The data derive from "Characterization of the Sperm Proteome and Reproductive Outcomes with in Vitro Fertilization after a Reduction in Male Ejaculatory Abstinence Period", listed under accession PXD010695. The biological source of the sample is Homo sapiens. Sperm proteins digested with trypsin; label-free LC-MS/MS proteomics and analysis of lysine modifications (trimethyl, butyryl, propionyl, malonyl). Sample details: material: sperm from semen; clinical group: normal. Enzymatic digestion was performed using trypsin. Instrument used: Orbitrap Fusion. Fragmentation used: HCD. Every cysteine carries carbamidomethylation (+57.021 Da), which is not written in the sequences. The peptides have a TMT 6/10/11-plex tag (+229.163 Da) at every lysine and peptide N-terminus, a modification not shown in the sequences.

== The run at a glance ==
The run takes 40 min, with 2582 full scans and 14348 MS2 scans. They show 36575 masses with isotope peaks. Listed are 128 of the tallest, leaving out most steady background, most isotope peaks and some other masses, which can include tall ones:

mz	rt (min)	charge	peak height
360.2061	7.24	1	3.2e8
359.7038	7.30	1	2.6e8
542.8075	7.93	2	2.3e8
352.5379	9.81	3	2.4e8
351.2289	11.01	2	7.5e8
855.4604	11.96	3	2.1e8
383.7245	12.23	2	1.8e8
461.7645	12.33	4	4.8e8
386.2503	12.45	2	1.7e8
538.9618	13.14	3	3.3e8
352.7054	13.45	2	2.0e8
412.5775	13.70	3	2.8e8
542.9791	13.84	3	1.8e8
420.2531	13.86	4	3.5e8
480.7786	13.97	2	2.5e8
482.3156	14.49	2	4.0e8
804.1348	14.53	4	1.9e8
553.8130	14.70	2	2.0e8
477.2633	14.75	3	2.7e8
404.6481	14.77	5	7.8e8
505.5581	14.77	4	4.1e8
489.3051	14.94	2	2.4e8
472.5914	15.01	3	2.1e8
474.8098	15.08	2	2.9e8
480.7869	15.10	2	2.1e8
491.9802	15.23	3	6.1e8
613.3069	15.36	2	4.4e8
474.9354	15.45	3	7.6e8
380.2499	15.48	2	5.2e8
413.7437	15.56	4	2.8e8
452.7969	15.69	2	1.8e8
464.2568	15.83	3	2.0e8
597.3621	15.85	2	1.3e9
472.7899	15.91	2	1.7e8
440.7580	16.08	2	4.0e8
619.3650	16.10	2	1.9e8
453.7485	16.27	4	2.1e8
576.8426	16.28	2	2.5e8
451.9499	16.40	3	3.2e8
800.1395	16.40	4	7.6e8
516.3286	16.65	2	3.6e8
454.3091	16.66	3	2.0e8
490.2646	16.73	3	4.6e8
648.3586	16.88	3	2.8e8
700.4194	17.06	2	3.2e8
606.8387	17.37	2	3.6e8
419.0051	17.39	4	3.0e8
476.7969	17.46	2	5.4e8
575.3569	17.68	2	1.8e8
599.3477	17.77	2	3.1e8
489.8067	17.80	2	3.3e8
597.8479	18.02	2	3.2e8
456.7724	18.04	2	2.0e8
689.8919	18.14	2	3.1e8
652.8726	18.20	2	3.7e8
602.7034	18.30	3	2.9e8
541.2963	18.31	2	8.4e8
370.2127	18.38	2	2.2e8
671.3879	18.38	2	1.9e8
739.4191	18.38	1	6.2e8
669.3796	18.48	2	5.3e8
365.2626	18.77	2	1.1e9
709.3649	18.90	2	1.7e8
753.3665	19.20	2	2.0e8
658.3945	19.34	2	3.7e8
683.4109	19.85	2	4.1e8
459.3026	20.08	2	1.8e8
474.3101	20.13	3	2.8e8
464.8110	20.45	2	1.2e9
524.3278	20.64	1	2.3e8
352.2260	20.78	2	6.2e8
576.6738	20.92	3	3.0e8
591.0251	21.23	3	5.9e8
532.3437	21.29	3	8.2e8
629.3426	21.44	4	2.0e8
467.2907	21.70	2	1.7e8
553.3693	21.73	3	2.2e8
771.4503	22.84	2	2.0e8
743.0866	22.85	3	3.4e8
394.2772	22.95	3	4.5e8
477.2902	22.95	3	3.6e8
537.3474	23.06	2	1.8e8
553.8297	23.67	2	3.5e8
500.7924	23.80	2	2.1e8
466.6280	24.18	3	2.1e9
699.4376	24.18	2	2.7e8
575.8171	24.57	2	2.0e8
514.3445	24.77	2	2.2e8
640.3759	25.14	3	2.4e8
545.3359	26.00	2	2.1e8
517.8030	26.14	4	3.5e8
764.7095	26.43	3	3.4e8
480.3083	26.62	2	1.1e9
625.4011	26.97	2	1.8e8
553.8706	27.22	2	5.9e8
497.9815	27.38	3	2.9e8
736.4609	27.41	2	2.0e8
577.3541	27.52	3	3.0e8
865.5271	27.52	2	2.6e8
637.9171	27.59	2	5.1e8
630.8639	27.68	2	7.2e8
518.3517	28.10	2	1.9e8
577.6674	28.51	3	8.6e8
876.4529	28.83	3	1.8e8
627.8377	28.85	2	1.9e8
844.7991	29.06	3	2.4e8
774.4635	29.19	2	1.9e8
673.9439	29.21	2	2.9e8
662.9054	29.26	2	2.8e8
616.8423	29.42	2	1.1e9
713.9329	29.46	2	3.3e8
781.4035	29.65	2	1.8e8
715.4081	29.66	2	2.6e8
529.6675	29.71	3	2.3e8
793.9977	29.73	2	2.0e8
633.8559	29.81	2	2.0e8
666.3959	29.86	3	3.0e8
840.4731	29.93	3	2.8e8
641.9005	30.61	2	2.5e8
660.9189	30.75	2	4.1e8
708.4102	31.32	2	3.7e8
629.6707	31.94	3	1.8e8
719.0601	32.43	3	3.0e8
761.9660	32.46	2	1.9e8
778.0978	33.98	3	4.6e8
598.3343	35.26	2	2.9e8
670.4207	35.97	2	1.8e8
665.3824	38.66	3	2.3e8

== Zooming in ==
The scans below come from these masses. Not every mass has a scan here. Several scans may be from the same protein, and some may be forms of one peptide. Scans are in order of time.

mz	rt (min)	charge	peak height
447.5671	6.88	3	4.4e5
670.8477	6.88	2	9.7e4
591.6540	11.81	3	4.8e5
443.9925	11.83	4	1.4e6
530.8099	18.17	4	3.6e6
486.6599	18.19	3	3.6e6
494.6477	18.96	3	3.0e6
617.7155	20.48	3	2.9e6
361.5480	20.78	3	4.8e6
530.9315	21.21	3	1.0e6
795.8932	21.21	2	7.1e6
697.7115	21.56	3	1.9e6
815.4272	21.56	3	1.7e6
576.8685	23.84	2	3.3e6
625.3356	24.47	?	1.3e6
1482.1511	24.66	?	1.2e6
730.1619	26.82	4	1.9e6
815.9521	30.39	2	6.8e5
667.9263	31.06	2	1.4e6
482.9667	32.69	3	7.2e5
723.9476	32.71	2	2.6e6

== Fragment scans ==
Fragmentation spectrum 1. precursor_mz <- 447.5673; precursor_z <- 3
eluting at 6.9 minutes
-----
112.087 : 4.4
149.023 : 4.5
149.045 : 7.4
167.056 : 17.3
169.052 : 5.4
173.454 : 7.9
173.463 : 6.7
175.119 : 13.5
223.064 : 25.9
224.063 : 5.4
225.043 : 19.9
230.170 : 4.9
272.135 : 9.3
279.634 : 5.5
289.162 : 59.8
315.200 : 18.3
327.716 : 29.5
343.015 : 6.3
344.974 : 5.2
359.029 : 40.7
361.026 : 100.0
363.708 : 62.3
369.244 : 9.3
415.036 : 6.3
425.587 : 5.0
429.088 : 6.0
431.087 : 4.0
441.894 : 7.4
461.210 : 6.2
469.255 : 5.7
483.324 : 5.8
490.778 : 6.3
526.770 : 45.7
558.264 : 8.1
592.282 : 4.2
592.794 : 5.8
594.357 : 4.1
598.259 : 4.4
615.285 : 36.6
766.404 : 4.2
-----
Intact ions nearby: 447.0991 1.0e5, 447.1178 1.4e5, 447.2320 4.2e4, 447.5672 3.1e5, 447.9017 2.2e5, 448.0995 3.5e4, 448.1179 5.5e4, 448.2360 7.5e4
Top candidate: RPQN[Deamidated]GPGDNR 99%
From: Spermatogenesis-associated protein 31E1 (SPATA31E1, Q6ZUB1)
Assignments: imm(R-NH3) at 112.087, y1 at 175.119, whole tag at 230.170, y2-NH3 at 272.135, y5^2+ at 279.634, y2 at 289.162, b4^2+ at 363.708, p-NH3^3+ at 441.894, y4 at 461.210, b7^2+ at 469.255, b2 at 483.324, b8^2+ at 526.770, y5 at 558.264, b3-NH3 at 594.357, y6-NH3 at 598.259, y6 at 615.285, b5-NH3 at 766.404

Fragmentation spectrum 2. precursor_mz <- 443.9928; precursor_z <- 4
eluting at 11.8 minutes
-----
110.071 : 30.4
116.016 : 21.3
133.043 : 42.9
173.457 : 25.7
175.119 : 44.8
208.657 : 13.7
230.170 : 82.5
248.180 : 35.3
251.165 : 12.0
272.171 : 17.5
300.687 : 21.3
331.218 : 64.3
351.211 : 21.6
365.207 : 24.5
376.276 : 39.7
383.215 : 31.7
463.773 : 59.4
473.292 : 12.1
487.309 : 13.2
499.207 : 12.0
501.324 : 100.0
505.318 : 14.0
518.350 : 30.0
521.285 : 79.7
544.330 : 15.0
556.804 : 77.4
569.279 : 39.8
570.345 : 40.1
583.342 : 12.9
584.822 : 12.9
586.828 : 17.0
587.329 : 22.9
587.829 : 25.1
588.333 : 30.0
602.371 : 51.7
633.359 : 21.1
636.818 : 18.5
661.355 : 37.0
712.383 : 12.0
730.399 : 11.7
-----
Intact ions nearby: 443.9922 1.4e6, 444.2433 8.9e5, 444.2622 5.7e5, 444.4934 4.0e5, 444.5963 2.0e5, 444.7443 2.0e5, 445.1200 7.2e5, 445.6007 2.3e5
Top candidate: TLGCADKGEAHR 99%
From: Spermatogenesis-associated protein 31E1 (SPATA31E1, Q6ZUB1)
Assignments: imm(H) at 110.071, imm(C(cam)) at 133.043, y1 at 175.119, whole tag at 230.170, b1 at 331.218, y3-H2O at 365.207, y3 at 383.215, y6^2+ at 463.773, int DK at 473.292, b3 at 501.324, y7^2+ at 521.285, int ADK at 544.330, y8^2+ at 556.804, y5 at 569.279, a4 at 633.359, y9^2+ at 636.818, b4 at 661.355

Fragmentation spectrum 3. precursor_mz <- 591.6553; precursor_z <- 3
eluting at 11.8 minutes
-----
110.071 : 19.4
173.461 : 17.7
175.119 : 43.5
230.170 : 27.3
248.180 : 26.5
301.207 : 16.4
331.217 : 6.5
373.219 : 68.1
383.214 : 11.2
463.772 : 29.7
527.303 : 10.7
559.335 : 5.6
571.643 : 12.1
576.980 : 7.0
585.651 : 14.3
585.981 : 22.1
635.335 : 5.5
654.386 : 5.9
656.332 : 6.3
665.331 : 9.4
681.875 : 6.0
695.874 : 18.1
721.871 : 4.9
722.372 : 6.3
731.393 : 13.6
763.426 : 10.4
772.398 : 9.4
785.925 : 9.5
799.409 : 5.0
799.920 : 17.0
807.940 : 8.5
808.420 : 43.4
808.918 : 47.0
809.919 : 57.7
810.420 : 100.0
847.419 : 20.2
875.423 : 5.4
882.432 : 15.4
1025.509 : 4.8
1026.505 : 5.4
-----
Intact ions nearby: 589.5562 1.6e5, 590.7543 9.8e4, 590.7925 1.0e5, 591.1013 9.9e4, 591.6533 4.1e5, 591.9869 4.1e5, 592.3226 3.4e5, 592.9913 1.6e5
Same neutral mass as scan 2, at another charge and at about the same time. Recurring here: scan 2's b1, y1, y3 and y6^2+.
Top candidate: TLGCADKGEAHR 99%
From: Spermatogenesis-associated protein 31E1 (SPATA31E1, Q6ZUB1)
Assignments: imm(H) at 110.071, y1 at 175.119, whole tag at 230.170, b1 at 331.217, y3 at 383.214, y6^2+ at 463.772, p-H2O^3+ at 585.651, p-NH3^3+ at 585.981, y10^2+ at 665.331, b9^2+ at 695.874, y11^2+ at 721.871, y11^2+ 13C at 722.372, b10^2+ at 731.393, b11^2+ at 799.920, b6 at 847.419
Probable co-eluting peptide: APEPADPTR/2 at m/z 591.82, with y3 at 373.219, b3 at 527.303, y6 at 656.332, b6 at 810.420, y8 at 882.432

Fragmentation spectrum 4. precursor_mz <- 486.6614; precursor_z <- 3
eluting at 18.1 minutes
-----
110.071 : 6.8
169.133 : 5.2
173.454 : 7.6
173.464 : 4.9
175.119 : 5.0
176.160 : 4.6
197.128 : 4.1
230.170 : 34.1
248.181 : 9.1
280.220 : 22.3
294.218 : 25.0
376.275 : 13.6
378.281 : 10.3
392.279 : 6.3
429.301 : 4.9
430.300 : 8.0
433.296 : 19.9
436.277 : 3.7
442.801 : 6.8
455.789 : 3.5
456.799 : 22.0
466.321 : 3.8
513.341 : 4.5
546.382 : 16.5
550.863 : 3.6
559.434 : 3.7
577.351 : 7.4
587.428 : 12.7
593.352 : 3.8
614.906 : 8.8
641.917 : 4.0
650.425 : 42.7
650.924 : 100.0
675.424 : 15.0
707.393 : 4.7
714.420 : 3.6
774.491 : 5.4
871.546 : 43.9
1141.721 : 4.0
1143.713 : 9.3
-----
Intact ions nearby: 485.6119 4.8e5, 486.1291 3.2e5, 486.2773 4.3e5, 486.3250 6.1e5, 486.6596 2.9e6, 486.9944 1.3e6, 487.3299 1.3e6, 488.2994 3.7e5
Top candidate: KPVELGK 99%
From: Galactose mutarotase (GALM, Q96C23)
Assignments: whole tag at 230.170, b1^2+ at 294.218, y1 at 376.275, b3^2+ at 392.279, y2 at 433.296, y6^2+ at 436.277, b4^2+ at 456.799, b5^2+ at 513.341, y3 at 546.382, a1 at 559.434, b1 at 587.428, y4 at 675.424, y5 at 774.491, y6 at 871.546

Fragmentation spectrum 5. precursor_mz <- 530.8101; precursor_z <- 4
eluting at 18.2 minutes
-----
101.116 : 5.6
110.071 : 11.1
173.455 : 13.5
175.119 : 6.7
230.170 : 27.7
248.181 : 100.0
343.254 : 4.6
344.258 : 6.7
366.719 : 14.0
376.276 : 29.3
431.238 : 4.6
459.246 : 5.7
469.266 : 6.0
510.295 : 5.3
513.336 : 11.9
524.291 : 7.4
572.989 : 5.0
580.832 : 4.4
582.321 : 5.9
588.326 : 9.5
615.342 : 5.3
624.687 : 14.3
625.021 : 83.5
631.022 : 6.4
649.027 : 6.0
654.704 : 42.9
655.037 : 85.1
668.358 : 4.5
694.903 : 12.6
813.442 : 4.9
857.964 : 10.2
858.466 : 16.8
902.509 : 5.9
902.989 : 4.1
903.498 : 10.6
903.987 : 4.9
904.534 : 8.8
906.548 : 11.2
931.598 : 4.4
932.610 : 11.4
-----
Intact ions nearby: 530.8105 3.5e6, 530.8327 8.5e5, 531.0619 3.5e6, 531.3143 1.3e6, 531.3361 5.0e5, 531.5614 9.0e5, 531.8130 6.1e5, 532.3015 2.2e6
Top candidate: unidentified

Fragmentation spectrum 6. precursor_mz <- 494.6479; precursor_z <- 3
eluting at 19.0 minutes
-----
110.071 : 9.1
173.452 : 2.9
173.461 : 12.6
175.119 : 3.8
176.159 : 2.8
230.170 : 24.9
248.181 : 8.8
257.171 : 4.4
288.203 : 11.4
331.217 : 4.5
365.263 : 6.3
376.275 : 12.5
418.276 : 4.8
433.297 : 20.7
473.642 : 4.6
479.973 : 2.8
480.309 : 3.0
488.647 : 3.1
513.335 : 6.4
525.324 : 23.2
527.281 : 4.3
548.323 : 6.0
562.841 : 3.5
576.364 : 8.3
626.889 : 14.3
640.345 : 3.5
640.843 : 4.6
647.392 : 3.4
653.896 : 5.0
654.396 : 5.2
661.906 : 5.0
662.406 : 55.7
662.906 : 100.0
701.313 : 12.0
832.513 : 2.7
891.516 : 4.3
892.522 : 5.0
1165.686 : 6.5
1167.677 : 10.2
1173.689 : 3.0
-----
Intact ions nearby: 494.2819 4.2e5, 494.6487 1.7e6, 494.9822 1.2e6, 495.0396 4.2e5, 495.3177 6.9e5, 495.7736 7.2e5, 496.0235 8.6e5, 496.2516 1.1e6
Top candidate: TFKVDGK 99%
From: Galactose mutarotase (GALM, Q96C23) (or a close relative)
Assignments: whole tag at 230.170, b1 at 331.217, y1 at 376.275, b3^2+ at 418.276, y2 at 433.297, p-H2O^3+ at 488.647, b5^2+ at 525.324, y3 at 548.323, y6^2+ at 576.364, y4 at 647.392

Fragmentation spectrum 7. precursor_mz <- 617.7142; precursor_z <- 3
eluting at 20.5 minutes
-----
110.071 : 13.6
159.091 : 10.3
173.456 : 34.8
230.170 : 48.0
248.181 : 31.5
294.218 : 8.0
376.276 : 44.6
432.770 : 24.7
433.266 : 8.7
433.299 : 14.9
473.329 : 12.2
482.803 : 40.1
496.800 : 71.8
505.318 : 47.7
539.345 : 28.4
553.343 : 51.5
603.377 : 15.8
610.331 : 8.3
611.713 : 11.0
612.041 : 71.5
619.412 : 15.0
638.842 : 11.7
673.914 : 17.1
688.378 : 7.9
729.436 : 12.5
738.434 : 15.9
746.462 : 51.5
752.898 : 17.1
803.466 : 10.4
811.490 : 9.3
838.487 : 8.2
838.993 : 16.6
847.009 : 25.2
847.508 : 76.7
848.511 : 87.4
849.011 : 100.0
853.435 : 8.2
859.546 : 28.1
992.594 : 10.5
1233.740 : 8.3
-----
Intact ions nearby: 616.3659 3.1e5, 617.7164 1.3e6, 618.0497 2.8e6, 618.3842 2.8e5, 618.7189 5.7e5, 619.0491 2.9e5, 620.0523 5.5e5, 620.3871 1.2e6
Top candidate: KYNQLQLEK 99%
From: Spermatogenesis-associated protein 31E1 (SPATA31E1, Q6ZUB1)
Assignments: whole tag at 230.170, b1^2+ at 294.218, y1 at 376.276, b3^2+ at 432.770, b4^2+ at 496.800, y2 at 505.318, b5^2+ at 553.343, p-H2O^3+ at 611.713, p-NH3^3+ at 612.041, b7^2+ at 673.914, y4-NH3 at 729.436, b8^2+ at 738.434, y4 at 746.462, b3-NH3 at 847.508, y5 at 859.546, b4 at 992.594, b6 at 1233.740

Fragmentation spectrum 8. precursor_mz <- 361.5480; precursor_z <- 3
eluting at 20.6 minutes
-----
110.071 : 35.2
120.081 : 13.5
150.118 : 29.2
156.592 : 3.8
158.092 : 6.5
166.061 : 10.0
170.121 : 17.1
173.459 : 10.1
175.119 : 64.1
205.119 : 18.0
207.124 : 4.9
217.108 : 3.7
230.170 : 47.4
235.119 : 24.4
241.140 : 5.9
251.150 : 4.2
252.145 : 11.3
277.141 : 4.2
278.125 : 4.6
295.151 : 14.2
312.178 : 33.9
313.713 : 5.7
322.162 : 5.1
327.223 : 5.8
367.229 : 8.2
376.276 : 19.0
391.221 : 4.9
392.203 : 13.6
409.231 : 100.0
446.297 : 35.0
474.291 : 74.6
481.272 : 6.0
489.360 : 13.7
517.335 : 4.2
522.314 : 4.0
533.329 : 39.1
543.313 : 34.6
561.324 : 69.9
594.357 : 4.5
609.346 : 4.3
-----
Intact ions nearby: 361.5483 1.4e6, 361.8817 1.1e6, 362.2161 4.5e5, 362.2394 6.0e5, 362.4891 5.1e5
Top candidate: no reliable match

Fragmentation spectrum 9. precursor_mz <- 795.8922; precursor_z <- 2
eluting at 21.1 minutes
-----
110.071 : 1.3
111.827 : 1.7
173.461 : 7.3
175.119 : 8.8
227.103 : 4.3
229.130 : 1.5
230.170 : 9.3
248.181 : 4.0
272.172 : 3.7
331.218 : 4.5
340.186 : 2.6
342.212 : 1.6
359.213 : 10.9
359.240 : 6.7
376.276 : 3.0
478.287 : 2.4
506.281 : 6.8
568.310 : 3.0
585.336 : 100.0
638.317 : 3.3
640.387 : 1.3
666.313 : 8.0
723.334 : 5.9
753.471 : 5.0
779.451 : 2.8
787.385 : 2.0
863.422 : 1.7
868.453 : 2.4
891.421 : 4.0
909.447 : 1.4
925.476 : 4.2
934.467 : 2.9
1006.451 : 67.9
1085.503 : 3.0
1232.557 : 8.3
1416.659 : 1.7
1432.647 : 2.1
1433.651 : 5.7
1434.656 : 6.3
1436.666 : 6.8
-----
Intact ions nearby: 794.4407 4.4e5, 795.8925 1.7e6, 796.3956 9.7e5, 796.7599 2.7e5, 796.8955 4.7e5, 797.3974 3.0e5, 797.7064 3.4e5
Top candidate: EFCGPADPEIAR 99%
From: Nucleoside diphosphate kinase homolog 7 (NME7, Q9Y5B8)
Assignments: y1 at 175.119, int PE at 227.103, y2-NH3 at 229.130, whole tag at 230.170, a1 at 331.218, int PEI at 340.186, y3-NH3 at 342.212, b1 at 359.213, y3 at 359.240, a2 at 478.287, b2 at 506.281, y5-NH3 at 568.310, y5 at 585.336, a3 at 638.317, b3 at 666.313, b4 at 723.334, p-NH3^2+ at 787.385, a6 at 863.422, y8 at 868.453, b6 at 891.421, y9 at 925.476, b7 at 1006.451, y10 at 1085.503, b9 at 1232.557, b11 at 1416.659

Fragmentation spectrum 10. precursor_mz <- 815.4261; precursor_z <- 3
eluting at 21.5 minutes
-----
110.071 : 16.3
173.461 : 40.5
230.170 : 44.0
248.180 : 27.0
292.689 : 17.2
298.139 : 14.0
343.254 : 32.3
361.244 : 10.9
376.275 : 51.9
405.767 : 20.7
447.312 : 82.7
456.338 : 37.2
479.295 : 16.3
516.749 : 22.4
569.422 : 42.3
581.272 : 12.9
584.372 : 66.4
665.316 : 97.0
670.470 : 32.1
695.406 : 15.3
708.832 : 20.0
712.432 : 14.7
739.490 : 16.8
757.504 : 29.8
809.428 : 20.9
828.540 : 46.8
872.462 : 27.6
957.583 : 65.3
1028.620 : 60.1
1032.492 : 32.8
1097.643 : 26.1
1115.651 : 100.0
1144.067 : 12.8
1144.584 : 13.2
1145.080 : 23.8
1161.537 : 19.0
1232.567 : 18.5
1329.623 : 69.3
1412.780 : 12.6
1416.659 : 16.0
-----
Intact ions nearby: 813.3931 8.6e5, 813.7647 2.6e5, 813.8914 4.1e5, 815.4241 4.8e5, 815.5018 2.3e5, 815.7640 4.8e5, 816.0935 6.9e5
Top candidate: LIITSAEASPAECCQHAK 99%
From: GTPase-activating protein and VPS9 domain-containing protein 1 (GAPVD1, Q14C86)
Assignments: imm(H) at 110.071, whole tag at 230.170, y3^2+ at 292.689, int PAE at 298.139, b1 at 343.254, y1 at 376.275, y2 at 447.312, b2 at 456.338, y6^2+ at 516.749, b3 at 569.422, y7^2+ at 581.272, y3 at 584.372, y9^2+ at 665.316, b4 at 670.470, y4-NH3 at 695.406, y10^2+ at 708.832, y4 at 712.432, b5-H2O at 739.490, b5 at 757.504, p-H2O^3+ at 809.428, b6 at 828.540, y5 at 872.462, b7 at 957.583, b8 at 1028.620, y6 at 1032.492, b9-H2O at 1097.643, b9 at 1115.651, y7 at 1161.537, y8 at 1232.567, y9 at 1329.623, b12 at 1412.780, y10 at 1416.659

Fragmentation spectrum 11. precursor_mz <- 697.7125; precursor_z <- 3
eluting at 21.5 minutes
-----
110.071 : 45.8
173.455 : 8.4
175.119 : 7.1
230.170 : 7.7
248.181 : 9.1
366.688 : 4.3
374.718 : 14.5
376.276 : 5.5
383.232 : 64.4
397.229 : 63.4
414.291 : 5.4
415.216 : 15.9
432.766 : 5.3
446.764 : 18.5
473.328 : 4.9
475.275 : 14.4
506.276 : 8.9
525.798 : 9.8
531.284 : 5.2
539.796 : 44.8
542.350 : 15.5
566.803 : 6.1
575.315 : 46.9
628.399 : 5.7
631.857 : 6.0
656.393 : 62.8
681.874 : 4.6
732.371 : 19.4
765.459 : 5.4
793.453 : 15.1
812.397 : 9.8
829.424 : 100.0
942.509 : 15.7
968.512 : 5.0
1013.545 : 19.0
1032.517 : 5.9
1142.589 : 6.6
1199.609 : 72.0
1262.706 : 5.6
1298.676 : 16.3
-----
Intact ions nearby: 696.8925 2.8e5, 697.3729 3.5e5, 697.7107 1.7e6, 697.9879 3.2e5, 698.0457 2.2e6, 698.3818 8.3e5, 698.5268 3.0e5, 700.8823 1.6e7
Top candidate: ALQNHVGEALPPEMVTR 99%
From: MTOR-associated protein MEAK7 (MEAK7, Q6P9B6)
Assignments: imm(H) at 110.071, y1 at 175.119, whole tag at 230.170, y6^2+ at 366.688, b5^2+ at 397.229, b2 at 414.291, y7^2+ at 415.216, b6^2+ at 446.764, b7^2+ at 475.275, y4 at 506.276, b8-NH3^2+ at 531.284, b8^2+ at 539.796, b3 at 542.350, b9-NH3^2+ at 566.803, b9^2+ at 575.315, a4 at 628.399, b10^2+ at 631.857, b4 at 656.393, y6 at 732.371, a5 at 765.459, b5 at 793.453, y7-NH3 at 812.397, y7 at 829.424, y8 at 942.509, y9 at 1013.545, y10 at 1142.589, y11 at 1199.609, b10 at 1262.706, y12 at 1298.676

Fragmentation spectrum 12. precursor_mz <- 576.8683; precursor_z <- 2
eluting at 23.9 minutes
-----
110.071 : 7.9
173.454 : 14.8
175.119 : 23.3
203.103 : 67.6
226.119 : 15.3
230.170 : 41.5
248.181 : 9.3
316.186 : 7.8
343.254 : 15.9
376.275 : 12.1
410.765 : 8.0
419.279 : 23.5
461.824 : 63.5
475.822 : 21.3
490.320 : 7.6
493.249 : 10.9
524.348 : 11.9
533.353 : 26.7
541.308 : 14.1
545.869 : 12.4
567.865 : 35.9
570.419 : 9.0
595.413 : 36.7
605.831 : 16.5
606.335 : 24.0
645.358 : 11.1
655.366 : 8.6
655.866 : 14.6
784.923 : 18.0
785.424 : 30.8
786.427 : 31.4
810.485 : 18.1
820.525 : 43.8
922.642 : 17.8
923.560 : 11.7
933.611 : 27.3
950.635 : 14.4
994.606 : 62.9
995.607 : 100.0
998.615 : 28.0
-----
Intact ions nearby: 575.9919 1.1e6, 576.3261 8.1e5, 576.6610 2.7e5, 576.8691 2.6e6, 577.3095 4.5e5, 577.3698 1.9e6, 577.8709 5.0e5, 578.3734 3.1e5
Top candidate: LLRPQLPS 99%
From: Intermembrane lipid transfer protein VPS13C (VPS13C, Q709C8)
Assignments: y2 at 203.103, whole tag at 230.170, y3 at 316.186, b1 at 343.254, b5-NH3^2+ at 410.765, b5^2+ at 419.279, b6^2+ at 475.822, b7^2+ at 524.348, p-H2O^2+ at 567.865, b3-NH3 at 595.413, y7 at 810.485, b5-NH3 at 820.525, a6 at 922.642, b6-NH3 at 933.611, b6 at 950.635

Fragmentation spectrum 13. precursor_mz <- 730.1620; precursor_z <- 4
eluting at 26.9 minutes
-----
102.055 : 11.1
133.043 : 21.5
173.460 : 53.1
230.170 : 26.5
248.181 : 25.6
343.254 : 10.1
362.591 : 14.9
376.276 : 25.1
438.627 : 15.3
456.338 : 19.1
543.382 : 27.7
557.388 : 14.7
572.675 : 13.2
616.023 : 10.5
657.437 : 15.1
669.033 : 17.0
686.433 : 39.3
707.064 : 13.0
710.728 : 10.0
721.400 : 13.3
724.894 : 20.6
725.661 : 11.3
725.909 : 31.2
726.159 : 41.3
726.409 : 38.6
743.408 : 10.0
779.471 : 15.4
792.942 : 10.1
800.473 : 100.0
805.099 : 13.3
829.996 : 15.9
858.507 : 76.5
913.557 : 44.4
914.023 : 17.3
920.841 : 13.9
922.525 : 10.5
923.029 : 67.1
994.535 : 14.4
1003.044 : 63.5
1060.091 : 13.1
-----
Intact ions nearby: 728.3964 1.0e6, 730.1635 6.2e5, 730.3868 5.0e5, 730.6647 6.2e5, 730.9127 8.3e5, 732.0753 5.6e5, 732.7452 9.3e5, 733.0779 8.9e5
Top candidate: ILTENLCEGTEDLDKVKPR 99%
From: Intermembrane lipid transfer protein VPS13C (VPS13C, Q709C8)
Assignments: imm(E) at 102.055, imm(C(cam)) at 133.043, whole tag at 230.170, b1 at 343.254, y5^3+ at 362.591, y7^3+ at 438.627, b2 at 456.338, y5^2+ at 543.382, b3 at 557.388, y11^3+ at 572.675, y7^2+ at 657.437, y13^3+ at 669.033, b4 at 686.433, p-H2O^4+ at 725.661, p-NH3^4+ at 725.909, p-NH3^4+ 13C at 726.159, p-NH3^4+ 13C2 at 726.409, y9^2+ at 779.471, b5 at 800.473, y10^2+ at 829.996, y11^2+ at 858.507, b6 at 913.557, y12-H2O^2+ at 914.023, y12^2+ at 923.029, y13-NH3^2+ at 994.535, y13^2+ at 1003.044

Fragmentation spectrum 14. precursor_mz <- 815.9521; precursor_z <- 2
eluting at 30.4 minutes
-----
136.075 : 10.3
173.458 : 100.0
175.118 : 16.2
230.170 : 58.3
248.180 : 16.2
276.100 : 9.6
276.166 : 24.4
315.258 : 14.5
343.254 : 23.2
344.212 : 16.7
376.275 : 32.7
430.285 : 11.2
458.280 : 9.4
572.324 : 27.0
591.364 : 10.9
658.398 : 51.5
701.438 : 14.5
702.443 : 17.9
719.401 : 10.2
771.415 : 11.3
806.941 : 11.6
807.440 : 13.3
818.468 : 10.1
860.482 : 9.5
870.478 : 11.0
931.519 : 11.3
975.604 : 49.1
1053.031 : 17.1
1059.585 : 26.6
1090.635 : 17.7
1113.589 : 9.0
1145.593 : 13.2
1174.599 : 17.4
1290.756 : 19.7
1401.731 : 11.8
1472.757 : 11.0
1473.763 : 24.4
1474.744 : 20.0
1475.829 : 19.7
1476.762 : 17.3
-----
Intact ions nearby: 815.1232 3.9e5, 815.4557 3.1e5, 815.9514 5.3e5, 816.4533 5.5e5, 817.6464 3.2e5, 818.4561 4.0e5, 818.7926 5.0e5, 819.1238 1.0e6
Top candidate: NIDQAVTAALETR 99%
From: Glutathione hydrolase 1 proenzyme (GGT1, P19440) (or a close relative)
Assignments: y1 at 175.118, whole tag at 230.170, y2 at 276.166, b1 at 344.212, b3 at 572.324, b5 at 771.415, p-H2O^2+ at 806.941, p-NH3^2+ at 807.440, y8 at 860.482, b6 at 870.478, y9 at 931.519, y10 at 1059.585, b9 at 1113.589, y11 at 1174.599

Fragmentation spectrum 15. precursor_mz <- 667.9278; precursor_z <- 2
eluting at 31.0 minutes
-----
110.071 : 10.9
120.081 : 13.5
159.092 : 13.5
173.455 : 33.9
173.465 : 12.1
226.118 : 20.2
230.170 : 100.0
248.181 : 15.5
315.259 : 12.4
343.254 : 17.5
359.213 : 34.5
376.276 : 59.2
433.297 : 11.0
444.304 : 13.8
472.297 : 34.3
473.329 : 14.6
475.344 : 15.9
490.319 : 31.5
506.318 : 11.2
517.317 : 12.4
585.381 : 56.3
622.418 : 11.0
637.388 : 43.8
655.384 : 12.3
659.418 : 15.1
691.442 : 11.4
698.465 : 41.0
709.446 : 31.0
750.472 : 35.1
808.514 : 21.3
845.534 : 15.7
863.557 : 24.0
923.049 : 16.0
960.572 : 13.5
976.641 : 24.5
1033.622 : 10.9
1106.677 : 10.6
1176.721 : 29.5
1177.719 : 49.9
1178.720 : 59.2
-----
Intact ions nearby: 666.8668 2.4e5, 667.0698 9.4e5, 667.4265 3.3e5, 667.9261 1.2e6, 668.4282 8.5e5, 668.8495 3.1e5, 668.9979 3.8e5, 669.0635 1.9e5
Top candidate: ELLIFNK 99%
From: Poly [ADP-ribose] polymerase 1 (PARP1, P09874)
Assignments: imm(F) at 120.081, whole tag at 230.170, b1 at 359.213, y1 at 376.276, a2 at 444.304, b2 at 472.297, y2 at 490.319, b3 at 585.381, y3 at 637.388, p-NH3^2+ at 659.418, b4 at 698.465, y4 at 750.472, b5 at 845.534, y5 at 863.557, y6 at 976.641

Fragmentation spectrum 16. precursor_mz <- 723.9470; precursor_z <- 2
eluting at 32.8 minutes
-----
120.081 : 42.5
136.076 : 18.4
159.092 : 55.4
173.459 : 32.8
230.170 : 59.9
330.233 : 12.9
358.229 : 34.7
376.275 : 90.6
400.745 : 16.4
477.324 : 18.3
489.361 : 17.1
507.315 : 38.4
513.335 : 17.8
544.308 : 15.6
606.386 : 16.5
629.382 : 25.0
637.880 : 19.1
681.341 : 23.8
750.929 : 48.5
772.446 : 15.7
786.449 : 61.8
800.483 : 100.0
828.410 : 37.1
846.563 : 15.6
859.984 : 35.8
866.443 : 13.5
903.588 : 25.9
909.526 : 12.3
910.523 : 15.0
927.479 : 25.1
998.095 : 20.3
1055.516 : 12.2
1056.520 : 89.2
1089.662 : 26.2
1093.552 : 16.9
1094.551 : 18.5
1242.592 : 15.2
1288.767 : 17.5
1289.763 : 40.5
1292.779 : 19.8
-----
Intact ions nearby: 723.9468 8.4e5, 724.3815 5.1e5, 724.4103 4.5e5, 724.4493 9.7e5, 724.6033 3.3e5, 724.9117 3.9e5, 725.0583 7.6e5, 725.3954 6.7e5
Top candidate: QWGPIFLK 99%
From: Stonin-1 (STON1, Q9Y6Q2)
Assignments: imm(F) at 120.081, imm(W) at 159.092, whole tag at 230.170, a1 at 330.233, b1 at 358.229, y1 at 376.275, y2 at 489.361, b2 at 544.308, y5 at 846.563, y6 at 903.588, y7 at 1089.662

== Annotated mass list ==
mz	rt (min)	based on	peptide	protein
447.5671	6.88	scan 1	RPQN[Deamidated]GPGDNR	SPATA31E1
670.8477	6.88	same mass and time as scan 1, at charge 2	RPQN[Deamidated]GPGDNR	SPATA31E1
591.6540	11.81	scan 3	TLGCADKGEAHR	SPATA31E1
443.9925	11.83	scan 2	TLGCADKGEAHR	SPATA31E1
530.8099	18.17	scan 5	unlabelled	-
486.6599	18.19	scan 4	KPVELGK	GALM
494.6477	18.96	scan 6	TFKVDGK	GALM (or a close relative)
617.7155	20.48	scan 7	KYNQLQLEK	SPATA31E1
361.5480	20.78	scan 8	unlabelled	-
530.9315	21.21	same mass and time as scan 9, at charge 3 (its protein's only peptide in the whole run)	EFCGPADPEIAR	NME7 (rests on one peptide)
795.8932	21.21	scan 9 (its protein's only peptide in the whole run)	EFCGPADPEIAR	NME7 (rests on one peptide)
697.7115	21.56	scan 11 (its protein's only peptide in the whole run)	ALQNHVGEALPPEMVTR	MEAK7 (rests on one peptide)
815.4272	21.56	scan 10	LIITSAEASPAECCQHAK	GAPVD1
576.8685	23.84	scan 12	LLRPQLPS	VPS13C
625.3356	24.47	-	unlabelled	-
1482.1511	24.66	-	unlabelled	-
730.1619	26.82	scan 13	ILTENLCEGTEDLDKVKPR	VPS13C
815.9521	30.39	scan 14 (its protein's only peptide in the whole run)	NIDQAVTAALETR	GGT1 (or a close relative) (rests on one peptide)
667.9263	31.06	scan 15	ELLIFNK	PARP1
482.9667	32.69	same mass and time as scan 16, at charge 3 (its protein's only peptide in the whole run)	QWGPIFLK	STON1 (rests on one peptide)
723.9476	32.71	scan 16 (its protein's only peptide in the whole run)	QWGPIFLK	STON1 (rests on one peptide)

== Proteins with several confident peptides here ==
- Scans 1, 2, 3 and 7: 3 peptides of Spermatogenesis-associated protein 31E1 (SPATA31E1, Q6ZUB1). These scans cover residues 898-907, 1197-1208 and 1246-1254 of its 1445 residues.
- Scans 4 and 6: 2 peptides of Galactose mutarotase (GALM, Q96C23). These scans cover residues 87-93 and 226-232 of its 342 residues. 1 of the peptides could also come from a close relative.
- Scans 12 and 13: 2 peptides of Intermembrane lipid transfer protein VPS13C (VPS13C, Q709C8). These scans cover residues 1366-1384 and 3746-3753 of its 3753 residues.